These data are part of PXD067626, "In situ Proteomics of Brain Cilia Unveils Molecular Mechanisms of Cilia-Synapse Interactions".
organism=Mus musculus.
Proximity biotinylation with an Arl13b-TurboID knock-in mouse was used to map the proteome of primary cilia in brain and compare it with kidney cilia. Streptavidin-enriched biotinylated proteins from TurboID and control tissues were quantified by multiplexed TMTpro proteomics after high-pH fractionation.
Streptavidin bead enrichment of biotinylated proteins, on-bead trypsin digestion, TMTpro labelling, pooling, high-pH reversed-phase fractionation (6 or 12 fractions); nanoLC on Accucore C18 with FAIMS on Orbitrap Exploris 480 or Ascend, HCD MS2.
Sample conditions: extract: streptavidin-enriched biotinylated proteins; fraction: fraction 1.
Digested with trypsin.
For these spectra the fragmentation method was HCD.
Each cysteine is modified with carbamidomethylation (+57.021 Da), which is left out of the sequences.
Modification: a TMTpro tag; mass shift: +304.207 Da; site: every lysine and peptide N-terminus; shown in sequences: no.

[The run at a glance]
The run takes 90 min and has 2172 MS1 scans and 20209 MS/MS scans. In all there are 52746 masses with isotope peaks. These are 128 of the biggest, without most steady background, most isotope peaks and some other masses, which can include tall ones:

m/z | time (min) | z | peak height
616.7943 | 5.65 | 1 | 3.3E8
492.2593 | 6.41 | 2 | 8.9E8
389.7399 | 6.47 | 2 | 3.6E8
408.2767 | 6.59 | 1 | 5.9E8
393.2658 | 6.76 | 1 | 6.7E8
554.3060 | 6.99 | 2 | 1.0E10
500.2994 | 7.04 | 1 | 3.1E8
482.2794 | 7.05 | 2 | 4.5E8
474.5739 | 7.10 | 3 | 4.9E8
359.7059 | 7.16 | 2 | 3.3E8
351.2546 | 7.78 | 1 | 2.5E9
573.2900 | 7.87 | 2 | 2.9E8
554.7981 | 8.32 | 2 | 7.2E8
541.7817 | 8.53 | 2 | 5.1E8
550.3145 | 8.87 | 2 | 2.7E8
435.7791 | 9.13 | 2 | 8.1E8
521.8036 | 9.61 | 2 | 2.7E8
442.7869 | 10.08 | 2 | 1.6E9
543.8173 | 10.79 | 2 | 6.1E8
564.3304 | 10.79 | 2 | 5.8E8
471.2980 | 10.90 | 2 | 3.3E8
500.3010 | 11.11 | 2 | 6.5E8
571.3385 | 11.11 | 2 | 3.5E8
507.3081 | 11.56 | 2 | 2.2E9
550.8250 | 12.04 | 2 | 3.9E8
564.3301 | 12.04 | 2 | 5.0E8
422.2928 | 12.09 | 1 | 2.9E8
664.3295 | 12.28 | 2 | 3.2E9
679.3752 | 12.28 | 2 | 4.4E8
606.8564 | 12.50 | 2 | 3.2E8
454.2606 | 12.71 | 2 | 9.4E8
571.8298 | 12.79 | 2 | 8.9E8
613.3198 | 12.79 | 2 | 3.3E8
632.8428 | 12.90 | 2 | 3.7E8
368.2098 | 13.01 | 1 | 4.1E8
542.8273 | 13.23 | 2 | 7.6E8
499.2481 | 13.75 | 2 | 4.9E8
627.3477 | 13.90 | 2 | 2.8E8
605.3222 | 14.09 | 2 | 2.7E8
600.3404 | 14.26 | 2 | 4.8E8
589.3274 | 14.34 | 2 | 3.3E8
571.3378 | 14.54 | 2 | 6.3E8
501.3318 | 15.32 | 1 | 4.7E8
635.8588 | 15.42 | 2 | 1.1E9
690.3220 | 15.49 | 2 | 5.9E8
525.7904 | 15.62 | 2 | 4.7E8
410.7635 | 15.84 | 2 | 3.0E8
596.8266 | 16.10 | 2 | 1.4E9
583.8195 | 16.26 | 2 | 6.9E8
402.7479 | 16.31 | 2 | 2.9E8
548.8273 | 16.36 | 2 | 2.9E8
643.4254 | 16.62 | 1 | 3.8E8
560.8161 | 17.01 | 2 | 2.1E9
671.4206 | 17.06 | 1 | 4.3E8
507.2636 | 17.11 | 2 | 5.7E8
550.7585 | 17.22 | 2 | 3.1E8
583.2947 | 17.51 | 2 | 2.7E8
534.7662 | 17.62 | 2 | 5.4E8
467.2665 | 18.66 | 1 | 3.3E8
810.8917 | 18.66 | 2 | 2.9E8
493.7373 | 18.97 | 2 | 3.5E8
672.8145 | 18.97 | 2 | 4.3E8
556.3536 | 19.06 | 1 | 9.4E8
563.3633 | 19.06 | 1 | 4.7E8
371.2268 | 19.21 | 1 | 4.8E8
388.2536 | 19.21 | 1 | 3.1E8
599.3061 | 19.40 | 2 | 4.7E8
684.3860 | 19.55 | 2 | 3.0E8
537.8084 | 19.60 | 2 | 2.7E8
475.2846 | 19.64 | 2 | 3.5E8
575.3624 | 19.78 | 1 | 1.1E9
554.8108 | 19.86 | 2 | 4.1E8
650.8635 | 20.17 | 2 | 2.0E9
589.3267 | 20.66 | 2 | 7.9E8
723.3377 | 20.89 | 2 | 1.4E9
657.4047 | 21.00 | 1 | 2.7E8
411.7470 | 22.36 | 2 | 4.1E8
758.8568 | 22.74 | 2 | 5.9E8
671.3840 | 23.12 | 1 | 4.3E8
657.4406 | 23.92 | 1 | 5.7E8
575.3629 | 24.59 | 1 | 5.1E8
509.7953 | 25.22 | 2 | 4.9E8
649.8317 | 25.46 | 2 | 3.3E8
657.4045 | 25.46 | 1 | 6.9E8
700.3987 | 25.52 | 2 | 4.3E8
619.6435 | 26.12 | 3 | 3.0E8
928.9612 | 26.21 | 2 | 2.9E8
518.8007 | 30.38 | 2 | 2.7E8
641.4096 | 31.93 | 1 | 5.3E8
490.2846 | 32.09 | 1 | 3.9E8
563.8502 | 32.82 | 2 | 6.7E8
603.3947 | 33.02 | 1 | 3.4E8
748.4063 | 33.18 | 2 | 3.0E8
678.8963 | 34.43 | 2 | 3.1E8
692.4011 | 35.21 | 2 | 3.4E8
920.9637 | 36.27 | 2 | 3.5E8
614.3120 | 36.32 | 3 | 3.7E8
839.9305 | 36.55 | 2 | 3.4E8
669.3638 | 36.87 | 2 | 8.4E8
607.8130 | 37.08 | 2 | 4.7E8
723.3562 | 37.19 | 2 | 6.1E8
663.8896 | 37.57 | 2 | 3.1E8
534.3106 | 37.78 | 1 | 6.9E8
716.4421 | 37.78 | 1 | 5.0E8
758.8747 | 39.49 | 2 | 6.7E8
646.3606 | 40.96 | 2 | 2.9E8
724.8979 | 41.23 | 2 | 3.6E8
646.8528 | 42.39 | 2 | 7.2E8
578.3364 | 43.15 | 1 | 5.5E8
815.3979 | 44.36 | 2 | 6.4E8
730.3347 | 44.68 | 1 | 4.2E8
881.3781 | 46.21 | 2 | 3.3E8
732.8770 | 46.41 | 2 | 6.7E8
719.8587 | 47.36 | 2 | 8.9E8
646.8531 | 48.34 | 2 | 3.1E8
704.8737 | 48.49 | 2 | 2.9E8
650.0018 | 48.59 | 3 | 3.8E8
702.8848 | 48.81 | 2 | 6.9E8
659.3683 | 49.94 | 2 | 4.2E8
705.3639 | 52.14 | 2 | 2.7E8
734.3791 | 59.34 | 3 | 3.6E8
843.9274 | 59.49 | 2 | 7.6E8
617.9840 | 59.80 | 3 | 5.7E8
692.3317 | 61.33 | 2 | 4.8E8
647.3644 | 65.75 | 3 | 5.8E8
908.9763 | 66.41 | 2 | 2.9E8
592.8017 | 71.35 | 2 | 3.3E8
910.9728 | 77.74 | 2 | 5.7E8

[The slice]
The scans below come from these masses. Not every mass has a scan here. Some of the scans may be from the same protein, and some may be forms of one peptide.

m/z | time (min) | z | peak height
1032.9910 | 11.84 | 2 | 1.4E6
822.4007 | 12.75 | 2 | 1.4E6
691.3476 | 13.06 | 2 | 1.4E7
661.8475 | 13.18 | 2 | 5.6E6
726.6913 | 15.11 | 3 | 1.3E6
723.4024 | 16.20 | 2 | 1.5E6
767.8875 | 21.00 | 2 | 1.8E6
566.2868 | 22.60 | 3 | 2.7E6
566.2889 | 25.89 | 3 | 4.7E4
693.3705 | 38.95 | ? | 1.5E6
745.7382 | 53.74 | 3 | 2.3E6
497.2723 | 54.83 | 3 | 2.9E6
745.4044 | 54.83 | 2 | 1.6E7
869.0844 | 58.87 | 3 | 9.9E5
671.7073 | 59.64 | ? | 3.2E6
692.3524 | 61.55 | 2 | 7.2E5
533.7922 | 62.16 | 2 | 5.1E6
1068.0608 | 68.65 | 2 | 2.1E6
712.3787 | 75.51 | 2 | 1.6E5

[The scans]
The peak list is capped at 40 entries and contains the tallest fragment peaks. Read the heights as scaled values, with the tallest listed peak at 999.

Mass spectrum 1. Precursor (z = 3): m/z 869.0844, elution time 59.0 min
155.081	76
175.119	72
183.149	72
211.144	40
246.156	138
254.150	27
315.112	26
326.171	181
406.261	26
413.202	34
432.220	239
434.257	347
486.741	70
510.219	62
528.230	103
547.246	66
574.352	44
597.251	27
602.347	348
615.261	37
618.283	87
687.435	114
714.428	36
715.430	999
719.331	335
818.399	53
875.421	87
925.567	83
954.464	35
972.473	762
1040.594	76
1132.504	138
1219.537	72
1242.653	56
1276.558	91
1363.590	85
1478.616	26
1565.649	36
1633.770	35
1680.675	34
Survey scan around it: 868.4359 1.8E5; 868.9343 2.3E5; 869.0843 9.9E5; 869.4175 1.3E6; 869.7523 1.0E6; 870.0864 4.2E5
Possible peptides:
1) EPALPLDSDSGSCPGVTAN[+0.9840]GEAR, very strong, 99%
From: Rho guanine nucleotide exchange factor 2 (Arhgef2, Q60875)
Interpreted peaks: internal-PG at 155.081, y1 at 175.119, internal-LP-CO at 183.149, internal-LP at 211.144, y2 at 246.156, internal-PGV at 254.150, internal-CPG at 315.112, internal-PLD at 326.171, a1 at 406.261, internal-PLDS at 413.202, y4 at 432.220, b1 at 434.257, y10 2+ at 486.741, internal-PLDSD at 528.230, y5 at 547.246, a3 at 574.352, b3 at 602.347, internal-PLDSDS at 615.261, y6 at 618.283, a4 at 687.435, b4 at 715.430, y7 at 719.331, y8 at 818.399, y9 at 875.421, b6 at 925.567, y10-H2O at 954.464, y10 at 972.473, b7 at 1040.594, y11 at 1132.504, y12 at 1219.537, b9 at 1242.653, y13 at 1276.558, y14 at 1363.590, y15 at 1478.616, y16 at 1565.649, b13 at 1633.770, y17 at 1680.675

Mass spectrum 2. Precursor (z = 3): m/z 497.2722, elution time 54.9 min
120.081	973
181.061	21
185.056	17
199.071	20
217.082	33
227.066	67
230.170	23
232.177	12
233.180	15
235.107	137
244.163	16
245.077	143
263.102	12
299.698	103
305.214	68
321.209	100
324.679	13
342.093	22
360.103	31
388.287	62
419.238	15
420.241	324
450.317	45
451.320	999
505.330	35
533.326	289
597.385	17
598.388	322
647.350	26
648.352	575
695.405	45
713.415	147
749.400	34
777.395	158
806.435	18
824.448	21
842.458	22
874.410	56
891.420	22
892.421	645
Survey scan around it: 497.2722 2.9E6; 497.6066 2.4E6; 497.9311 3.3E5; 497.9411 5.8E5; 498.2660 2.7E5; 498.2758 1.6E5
Possible peptides:
1) DIDEDFK, very strong, 99%
From: Atlastin-2 (Atl2, Q6PA06)
Interpreted peaks: imm(F) at 120.081, internal-DE-CO at 217.082, internal-DE-H2O at 227.066, internal-DF-CO at 235.107, internal-DE at 245.077, internal-DF at 263.102, y2 2+ at 299.698, whole tag at 305.214, internal-DED-H2O at 342.093, internal-DED at 360.103, b1 at 420.241, y1 at 451.320, a2 at 505.330, b2 at 533.326, y2 at 598.388, b3 at 648.352, y3-H2O at 695.405, y3 at 713.415, a4 at 749.400, b4 at 777.395, y4-H2O at 824.448, y4 at 842.458, b5-H2O at 874.410, b5 at 892.421

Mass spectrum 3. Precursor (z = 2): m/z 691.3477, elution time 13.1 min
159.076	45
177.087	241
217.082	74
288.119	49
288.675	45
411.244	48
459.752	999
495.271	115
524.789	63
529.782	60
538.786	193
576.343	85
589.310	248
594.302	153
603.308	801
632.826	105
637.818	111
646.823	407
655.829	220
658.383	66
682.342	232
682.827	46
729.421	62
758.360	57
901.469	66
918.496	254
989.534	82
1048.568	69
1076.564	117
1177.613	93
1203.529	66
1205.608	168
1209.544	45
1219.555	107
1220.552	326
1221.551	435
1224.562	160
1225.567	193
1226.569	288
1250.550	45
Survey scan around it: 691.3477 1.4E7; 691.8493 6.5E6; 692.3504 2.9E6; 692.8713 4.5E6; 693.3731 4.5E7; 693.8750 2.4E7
Possible peptides:
1) RDVAGDASESA, very strong, 99%
From: Sodium/potassium-transporting ATPase subunit alpha-3 (Atp1a3, Q6PIC6)
Interpreted peaks: y2-H2O at 159.076, y2 at 177.087, internal-SE at 217.082, y3-H2O at 288.119, b6 2+ at 459.752, b7 2+ at 495.271, b8-H2O 2+ at 529.782, b8 2+ at 538.786, b2 at 576.343, b9-H2O 2+ at 594.302, b9 2+ at 603.308, b10-H2O 2+ at 637.818, b10 2+ at 646.823, b3-NH3 at 658.383, precursor-H2O 2+ at 682.342, precursor-NH3 2+ at 682.827, b4-NH3 at 729.421, b6-NH3 at 901.469, b6 at 918.496, b7 at 989.534, a8 at 1048.568, b8 at 1076.564, a9 at 1177.613, b9 at 1205.608

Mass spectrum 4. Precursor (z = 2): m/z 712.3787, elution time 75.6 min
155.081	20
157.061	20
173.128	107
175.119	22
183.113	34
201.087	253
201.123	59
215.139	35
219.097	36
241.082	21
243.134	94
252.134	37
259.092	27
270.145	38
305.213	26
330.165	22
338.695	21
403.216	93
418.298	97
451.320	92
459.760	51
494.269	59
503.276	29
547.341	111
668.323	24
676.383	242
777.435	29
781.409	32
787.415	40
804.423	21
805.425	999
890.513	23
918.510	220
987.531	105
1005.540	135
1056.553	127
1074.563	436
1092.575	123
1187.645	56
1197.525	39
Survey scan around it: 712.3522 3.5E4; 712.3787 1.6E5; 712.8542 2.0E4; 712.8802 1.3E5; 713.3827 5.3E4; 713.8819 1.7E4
Possible peptides:
1) LEEELSSLEA, very strong, 99%
From: Vacuolar protein sorting-associated protein 51 homolog (Vps51, Q3UVL4)
Interpreted peaks: internal-LS-CO at 173.128, internal-LS-H2O at 183.113, y2-H2O at 201.087, internal-LS at 201.123, internal-EL-CO at 215.139, y2 at 219.097, internal-EE-H2O at 241.082, internal-EL at 243.134, internal-EE at 259.092, whole tag at 305.213, internal-ELS at 330.165, b1 at 418.298, b2 at 547.341, b3 at 676.383, a4 at 777.435, b4-H2O at 787.415, b4 at 805.425, a5 at 890.513, b5 at 918.510, b6-H2O at 987.531, b6 at 1005.540, b7-H2O at 1074.563, b7 at 1092.575, b8-H2O at 1187.645

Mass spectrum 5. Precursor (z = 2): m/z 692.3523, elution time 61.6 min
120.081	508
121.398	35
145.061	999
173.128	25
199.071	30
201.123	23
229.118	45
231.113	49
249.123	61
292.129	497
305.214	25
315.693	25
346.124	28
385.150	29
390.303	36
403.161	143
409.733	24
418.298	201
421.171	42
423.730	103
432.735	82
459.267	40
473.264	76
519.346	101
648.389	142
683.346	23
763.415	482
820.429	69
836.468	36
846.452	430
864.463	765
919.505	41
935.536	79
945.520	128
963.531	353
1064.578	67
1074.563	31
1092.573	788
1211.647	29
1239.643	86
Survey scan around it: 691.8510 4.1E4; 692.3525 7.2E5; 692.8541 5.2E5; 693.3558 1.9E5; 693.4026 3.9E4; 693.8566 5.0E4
Possible peptides:
1) ITEDTVEFGS[-18.0106], strong, 90%
From: ATP-binding cassette sub-family D member 3 (Abcd3, P55096)
Interpreted peaks: imm(F) at 120.081, y2 at 145.061, internal-TV-CO at 173.128, internal-TV at 201.123, internal-VE at 229.118, y3 at 292.129, whole tag at 305.214, internal-TED at 346.124, a1 at 390.303, y4-H2O at 403.161, b1 at 418.298, y4 at 421.171, b2 at 519.346, b3 at 648.389, precursor-H2O 2+ at 683.346, b4 at 763.415, a5 at 836.468, b5-H2O at 846.452, b5 at 864.463, a6 at 935.536, b6-H2O at 945.520, b6 at 963.531, a7 at 1064.578, b7-H2O at 1074.563, b7 at 1092.573, a8 at 1211.647, b8 at 1239.643

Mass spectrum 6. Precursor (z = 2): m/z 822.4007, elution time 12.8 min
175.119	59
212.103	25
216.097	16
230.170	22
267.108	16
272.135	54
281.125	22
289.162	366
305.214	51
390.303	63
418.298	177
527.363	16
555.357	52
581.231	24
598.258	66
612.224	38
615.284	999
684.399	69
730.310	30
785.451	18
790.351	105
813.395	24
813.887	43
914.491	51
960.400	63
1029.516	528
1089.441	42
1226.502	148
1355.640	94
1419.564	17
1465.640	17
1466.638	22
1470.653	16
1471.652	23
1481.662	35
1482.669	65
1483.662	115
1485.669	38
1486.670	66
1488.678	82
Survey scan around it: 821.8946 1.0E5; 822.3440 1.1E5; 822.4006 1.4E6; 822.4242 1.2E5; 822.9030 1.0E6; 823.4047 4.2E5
Possible peptides:
1) IHETEDPNDNR, very strong, 99%
From: Sodium/potassium-transporting ATPase subunit alpha-3 (Atp1a3, Q6PIC6)
Interpreted peaks: y1 at 175.119, internal-PN at 212.103, internal-HE at 267.108, y2-NH3 at 272.135, y2 at 289.162, whole tag at 305.214, a1 at 390.303, b1 at 418.298, a2 at 527.363, b2 at 555.357, y5-NH3 at 598.258, y5 at 615.284, b3 at 684.399, y6 at 730.310, b4 at 785.451, precursor-H2O 2+ at 813.395, precursor-NH3 2+ at 813.887, b5 at 914.491, y8 at 960.400, b6 at 1029.516, y9 at 1089.441, y10 at 1226.502, b9 at 1355.640

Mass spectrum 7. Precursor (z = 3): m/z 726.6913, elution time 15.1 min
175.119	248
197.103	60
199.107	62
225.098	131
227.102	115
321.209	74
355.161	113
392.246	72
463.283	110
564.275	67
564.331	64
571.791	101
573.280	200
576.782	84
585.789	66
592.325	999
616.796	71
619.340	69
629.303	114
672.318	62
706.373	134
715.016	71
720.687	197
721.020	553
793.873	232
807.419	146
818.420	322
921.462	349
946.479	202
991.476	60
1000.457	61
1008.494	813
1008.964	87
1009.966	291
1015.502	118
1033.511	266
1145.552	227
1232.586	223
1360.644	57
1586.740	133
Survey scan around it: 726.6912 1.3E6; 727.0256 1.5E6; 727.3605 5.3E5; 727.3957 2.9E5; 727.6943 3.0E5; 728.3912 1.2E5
Possible peptides:
1) SAEPEQSHSNTSTLTER, very strong, 99%
From: Ral GTPase-activating protein subunit alpha-1 (Ralgapa1, Q6GYP7)
Interpreted peaks: y1 at 175.119, internal-SH-CO at 197.103, internal-EP-CO at 199.107, internal-SH at 225.098, internal-EP at 227.102, internal-PEQ at 355.161, b1 at 392.246, b2 at 463.283, y10-H2O 2+ at 564.275, a3 at 564.331, y10 2+ at 573.280, b8-H2O 2+ at 576.782, b8 2+ at 585.789, b3 at 592.325, y11 2+ at 616.796, y5 at 619.340, b9 2+ at 629.303, y12-NH3 2+ at 672.318, y6 at 706.373, precursor-H2O 3+ at 720.687, precursor-NH3 3+ at 721.020, y14 2+ at 793.873, y7 at 807.419, b5 at 818.420, y8 at 921.462, b6 at 946.479, y9-NH3 at 991.476, y9 at 1008.494, b7-H2O at 1015.502, b7 at 1033.511, y10 at 1145.552, y11 at 1232.586, y12 at 1360.644, y14 at 1586.740

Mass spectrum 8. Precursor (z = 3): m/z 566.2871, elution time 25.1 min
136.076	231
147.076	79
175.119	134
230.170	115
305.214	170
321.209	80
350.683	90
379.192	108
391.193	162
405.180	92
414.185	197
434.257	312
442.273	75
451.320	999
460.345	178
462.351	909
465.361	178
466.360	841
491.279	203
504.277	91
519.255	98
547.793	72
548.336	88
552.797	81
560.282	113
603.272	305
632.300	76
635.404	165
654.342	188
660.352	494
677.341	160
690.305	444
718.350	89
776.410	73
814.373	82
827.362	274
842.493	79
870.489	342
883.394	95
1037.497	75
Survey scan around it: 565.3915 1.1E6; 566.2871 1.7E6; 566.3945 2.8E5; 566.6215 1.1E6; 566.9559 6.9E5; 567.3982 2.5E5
Possible peptides:
1) EPEPLHSPDSER, very strong, 99%
From: Ral GTPase-activating protein subunit alpha-1 (Ralgapa1, Q6GYP7)
Interpreted peaks: y1 at 175.119, whole tag at 305.214, y3 at 391.193, y7-H2O 2+ at 405.180, y7 2+ at 414.185, b1 at 434.257, b6 2+ at 504.277, y9 2+ at 519.255, b7 2+ at 547.793, precursor-H2O 3+ at 560.282, y5 at 603.272, y11 2+ at 632.300, b3 at 660.352, y6 at 690.305, y7 at 827.362, a5 at 842.493, b5 at 870.489, y9 at 1037.497

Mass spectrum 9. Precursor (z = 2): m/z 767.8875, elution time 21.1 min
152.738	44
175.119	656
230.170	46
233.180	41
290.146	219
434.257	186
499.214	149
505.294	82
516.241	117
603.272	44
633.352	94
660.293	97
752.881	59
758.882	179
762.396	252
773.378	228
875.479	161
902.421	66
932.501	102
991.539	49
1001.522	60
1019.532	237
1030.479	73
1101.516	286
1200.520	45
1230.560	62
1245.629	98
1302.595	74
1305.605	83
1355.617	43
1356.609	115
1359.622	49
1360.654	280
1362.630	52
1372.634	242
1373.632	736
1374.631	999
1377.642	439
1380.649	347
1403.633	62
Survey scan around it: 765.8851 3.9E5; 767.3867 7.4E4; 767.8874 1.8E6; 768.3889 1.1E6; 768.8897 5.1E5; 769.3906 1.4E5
Possible peptides:
1) EAQELGSPEDR, very strong, 99%
From: Rho guanine nucleotide exchange factor 2 (Arhgef2, Q60875)
Interpreted peaks: y1 at 175.119, y2 at 290.146, b1 at 434.257, y4-NH3 at 499.214, b2 at 505.294, y4 at 516.241, y5 at 603.272, b3 at 633.352, y6 at 660.293, precursor-H2O 2+ at 758.882, b4 at 762.396, y7 at 773.378, b5 at 875.479, y8 at 902.421, b6 at 932.501, a7 at 991.539, b7-H2O at 1001.522, b7 at 1019.532, y9 at 1030.479, y10 at 1101.516, b9 at 1245.629, b10 at 1360.654

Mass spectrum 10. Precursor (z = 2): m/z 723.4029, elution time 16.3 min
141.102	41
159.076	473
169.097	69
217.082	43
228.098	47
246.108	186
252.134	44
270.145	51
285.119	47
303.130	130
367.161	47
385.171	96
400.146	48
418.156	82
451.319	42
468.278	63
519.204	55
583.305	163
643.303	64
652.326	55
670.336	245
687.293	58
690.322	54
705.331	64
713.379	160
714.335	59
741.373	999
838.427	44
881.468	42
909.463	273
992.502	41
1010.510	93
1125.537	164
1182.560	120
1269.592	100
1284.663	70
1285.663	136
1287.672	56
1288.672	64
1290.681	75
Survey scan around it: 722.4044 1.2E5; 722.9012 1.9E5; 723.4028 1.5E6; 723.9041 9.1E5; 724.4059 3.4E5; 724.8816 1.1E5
Possible peptides:
1) TETTEEK, weak, 60%
From: LETM1 domain-containing protein LETM2, mitochondrial (Letm2, Q7TNU7), if the peptide is right
Interpreted peaks: y1 at 451.319

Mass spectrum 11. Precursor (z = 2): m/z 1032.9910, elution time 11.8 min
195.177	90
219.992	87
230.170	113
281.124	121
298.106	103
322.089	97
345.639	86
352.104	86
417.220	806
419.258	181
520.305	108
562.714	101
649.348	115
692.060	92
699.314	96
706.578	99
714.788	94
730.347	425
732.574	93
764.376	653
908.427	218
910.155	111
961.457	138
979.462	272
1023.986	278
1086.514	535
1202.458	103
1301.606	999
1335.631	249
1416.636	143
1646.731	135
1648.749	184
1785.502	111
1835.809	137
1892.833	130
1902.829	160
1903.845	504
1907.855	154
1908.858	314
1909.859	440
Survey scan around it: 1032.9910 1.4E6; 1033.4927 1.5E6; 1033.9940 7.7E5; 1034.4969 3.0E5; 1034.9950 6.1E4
Possible peptides:
1) NTEN[+0.9840]GSAPSTAPTDQNR, very strong, 99%
From: E3 ubiquitin-protein ligase RNF126 (Rnf126, Q91YL2)
Interpreted peaks: y3 at 417.220, b1 at 419.258, b2 at 520.305, b3 at 649.348, y6 at 730.347, b4 at 764.376, b6 at 908.427, b7-H2O at 961.457, b7 at 979.462, precursor-H2O 2+ at 1023.986, y10 at 1086.514, y13 at 1301.606, b11 at 1335.631, y14 at 1416.636, y16 at 1646.731, b14 at 1648.749

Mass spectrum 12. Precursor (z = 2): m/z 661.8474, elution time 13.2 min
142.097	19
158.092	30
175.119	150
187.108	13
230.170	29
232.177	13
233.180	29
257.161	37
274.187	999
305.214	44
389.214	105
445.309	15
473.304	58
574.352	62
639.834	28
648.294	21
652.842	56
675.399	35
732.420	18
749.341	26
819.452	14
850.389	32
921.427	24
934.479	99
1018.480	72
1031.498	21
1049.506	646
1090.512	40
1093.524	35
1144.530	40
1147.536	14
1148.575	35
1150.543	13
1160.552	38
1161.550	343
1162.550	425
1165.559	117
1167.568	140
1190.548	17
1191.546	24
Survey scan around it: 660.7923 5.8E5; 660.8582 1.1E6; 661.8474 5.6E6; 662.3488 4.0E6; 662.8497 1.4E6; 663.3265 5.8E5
Possible peptides:
1) PATTGSDDVR, very strong, 99%
From: Glucose-6-phosphate 1-dehydrogenase X (G6pdx, Q00612)
Interpreted peaks: y1-NH3 at 158.092, y1 at 175.119, y2-NH3 at 257.161, y2 at 274.187, whole tag at 305.214, y3 at 389.214, a2 at 445.309, b2 at 473.304, b3 at 574.352, y6 at 648.294, precursor-H2O 2+ at 652.842, b4 at 675.399, b5 at 732.420, y7 at 749.341, b6 at 819.452, y8 at 850.389, y9 at 921.427, b7 at 934.479, b8-H2O at 1031.498, b8 at 1049.506, b9 at 1148.575

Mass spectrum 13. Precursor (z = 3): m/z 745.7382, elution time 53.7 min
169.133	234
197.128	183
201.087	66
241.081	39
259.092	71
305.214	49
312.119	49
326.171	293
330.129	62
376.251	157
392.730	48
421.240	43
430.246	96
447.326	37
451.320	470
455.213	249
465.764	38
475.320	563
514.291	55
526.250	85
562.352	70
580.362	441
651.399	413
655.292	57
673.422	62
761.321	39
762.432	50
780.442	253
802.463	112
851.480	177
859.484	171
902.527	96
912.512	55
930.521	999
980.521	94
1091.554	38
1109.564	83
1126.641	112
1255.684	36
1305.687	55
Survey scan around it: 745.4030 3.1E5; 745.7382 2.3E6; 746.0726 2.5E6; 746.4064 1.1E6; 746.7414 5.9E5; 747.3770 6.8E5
Possible peptides:
1) AVPTEGAPVEEAEAEK, very strong, 99%
From: Amphiphysin (Amph, Q7TQF7)
Interpreted peaks: internal-VP-CO at 169.133, internal-VP at 197.128, internal-EA at 201.087, internal-EE-H2O at 241.081, internal-EE at 259.092, whole tag at 305.214, internal-EEA-H2O at 312.119, internal-PVE at 326.171, internal-EEA at 330.129, b1 at 376.251, a2 at 447.326, y1 at 451.320, internal-PVEE at 455.213, b2 at 475.320, internal-PVEEA at 526.250, y2-H2O at 562.352, y2 at 580.362, y3 at 651.399, internal-PVEEAE at 655.292, b4 at 673.422, y4-H2O at 762.432, y4 at 780.442, b5 at 802.463, y5 at 851.480, b6 at 859.484, a7 at 902.527, b7-H2O at 912.512, b7 at 930.521, y6 at 980.521, y7-H2O at 1091.554, y7 at 1109.564, b9 at 1126.641, b10 at 1255.684, y9 at 1305.687

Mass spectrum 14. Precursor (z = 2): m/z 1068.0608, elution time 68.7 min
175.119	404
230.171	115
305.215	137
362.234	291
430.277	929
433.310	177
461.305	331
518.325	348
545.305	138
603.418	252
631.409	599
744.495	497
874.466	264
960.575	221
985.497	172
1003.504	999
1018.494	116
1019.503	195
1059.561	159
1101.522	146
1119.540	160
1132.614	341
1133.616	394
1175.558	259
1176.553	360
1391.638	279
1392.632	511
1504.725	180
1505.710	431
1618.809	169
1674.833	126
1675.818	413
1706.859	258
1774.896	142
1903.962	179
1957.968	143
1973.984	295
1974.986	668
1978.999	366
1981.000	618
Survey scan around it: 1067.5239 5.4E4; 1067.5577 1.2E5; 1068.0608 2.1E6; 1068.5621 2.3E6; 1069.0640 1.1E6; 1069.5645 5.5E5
Possible peptides:
1) GVGIISEGN[+0.9840]ETVEDIAAR, very strong, 99%
From: Sodium/potassium-transporting ATPase subunit alpha-3 (Atp1a3, Q6PIC6) (or a close relative)
Interpreted peaks: y1 at 175.119, whole tag at 305.215, b1 at 362.234, y4 at 430.277, a2 at 433.310, b2 at 461.305, b3 at 518.325, y5 at 545.305, a4 at 603.418, b4 at 631.409, b5 at 744.495, y8 at 874.466, b7 at 960.575, y9-H2O at 985.497, y9 at 1003.504, precursor-NH3 2+ at 1059.561, y10-NH3 at 1101.522, b9 at 1132.614, b9 iso1 at 1133.616, y11 at 1175.558, y11 iso1 at 1176.553, y13 at 1391.638, y14 at 1504.725, y16 at 1674.833

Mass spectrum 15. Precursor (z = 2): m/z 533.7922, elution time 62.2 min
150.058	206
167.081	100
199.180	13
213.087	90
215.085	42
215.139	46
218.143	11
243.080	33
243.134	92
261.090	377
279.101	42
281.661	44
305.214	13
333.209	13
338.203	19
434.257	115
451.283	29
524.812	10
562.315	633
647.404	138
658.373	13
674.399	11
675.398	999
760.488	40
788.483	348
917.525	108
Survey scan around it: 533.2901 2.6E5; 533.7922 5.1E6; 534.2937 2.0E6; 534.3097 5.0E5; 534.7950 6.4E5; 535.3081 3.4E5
Possible peptides:
1) AGEIIEM, strong, 95%
From: Nucleoside diphosphate kinase homolog 7 (Nme7, Q9QXL8)
Interpreted peaks: y1 at 150.058, internal-EI-CO at 215.139, internal-EI at 243.134, y2-H2O at 261.090, y2 at 279.101, whole tag at 305.214, b3 at 562.315, a4 at 647.404, b4 at 675.398, a5 at 760.488, b5 at 788.483, b6 at 917.525

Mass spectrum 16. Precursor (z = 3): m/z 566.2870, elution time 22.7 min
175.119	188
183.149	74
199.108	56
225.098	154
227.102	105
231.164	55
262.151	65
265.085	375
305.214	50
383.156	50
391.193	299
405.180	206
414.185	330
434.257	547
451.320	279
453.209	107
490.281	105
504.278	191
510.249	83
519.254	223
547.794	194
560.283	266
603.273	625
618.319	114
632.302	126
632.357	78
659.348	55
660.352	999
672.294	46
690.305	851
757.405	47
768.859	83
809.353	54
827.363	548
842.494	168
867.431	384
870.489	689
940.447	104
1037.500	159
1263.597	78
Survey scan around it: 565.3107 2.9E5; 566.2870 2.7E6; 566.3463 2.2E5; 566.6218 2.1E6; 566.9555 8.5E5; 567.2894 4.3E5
Same precursor as scan 8, but 2 min earlier. The peaks in common include that scan's y3, y5, y6, y7, y7 2+, y9, y9 2+ and y11 2+.
Possible peptides:
1) EPEPLHSPDSER, very strong, 99%
From: Ral GTPase-activating protein subunit alpha-1 (Ralgapa1, Q6GYP7)
Interpreted peaks: y1 at 175.119, internal-PE-CO at 199.108, internal-HS at 225.098, internal-PE at 227.102, whole tag at 305.214, y3 at 391.193, y7-H2O 2+ at 405.180, y7 2+ at 414.185, b1 at 434.257, b6 2+ at 504.278, y9-H2O 2+ at 510.249, y9 2+ at 519.254, b7 2+ at 547.794, precursor-H2O 3+ at 560.283, y5 at 603.273, y11 2+ at 632.302, a3 at 632.357, b3 at 660.352, y6-H2O at 672.294, y6 at 690.305, b4 at 757.405, y7-H2O at 809.353, y7 at 827.363, a5 at 842.494, b5 at 870.489, y8 at 940.447, y9 at 1037.500, y11 at 1263.597

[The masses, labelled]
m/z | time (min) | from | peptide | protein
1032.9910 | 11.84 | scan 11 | NTEN[+0.9840]GSAPSTAPTDQNR | Rnf126
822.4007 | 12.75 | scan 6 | IHETEDPNDNR | Atp1a3
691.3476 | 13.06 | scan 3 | RDVAGDASESA | Atp1a3
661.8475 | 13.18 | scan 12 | PATTGSDDVR | G6pdx
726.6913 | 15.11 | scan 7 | SAEPEQSHSNTSTLTER | Ralgapa1
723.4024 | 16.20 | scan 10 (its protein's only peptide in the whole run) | TETTEEK (uncertain) | Letm2, if the peptide is right (rests on one peptide)
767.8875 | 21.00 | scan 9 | EAQELGSPEDR | Arhgef2
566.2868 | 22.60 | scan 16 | EPEPLHSPDSER | Ralgapa1
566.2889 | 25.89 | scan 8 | EPEPLHSPDSER | Ralgapa1
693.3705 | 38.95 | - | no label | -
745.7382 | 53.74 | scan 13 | AVPTEGAPVEEAEAEK | Amph
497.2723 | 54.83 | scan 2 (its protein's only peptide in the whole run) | DIDEDFK | Atl2 (rests on one peptide)
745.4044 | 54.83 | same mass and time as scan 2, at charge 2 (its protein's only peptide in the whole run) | DIDEDFK | Atl2 (rests on one peptide)
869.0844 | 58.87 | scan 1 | EPALPLDSDSGSCPGVTAN[+0.9840]GEAR | Arhgef2
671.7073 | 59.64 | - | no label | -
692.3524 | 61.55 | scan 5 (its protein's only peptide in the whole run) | ITEDTVEFGS[-18.0106] | Abcd3 (rests on one peptide)
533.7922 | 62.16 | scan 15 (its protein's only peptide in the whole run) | AGEIIEM | Nme7 (rests on one peptide)
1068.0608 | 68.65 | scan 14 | GVGIISEGN[+0.9840]ETVEDIAAR | Atp1a3 (or a close relative)
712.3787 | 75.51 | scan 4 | LEEELSSLEA | Vps51

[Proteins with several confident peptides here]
- Scans 1 and 9: 2 peptides of Rho guanine nucleotide exchange factor 2 (Arhgef2, Q60875). These scans cover residues 683-705 and 925-935 of its 985 residues.
- Scans 3, 6 and 14: 3 peptides of Sodium/potassium-transporting ATPase subunit alpha-3 (Atp1a3, Q6PIC6). These scans cover residues 435-445, 482-492 and 620-637 of its 1013 residues. 1 of the peptides could also come from a close relative.
- Scans 7, 8 and 16: 2 peptides of Ral GTPase-activating protein subunit alpha-1 (Ralgapa1, Q6GYP7). These scans cover residues 360-376 and 1471-1482 of its 2035 residues.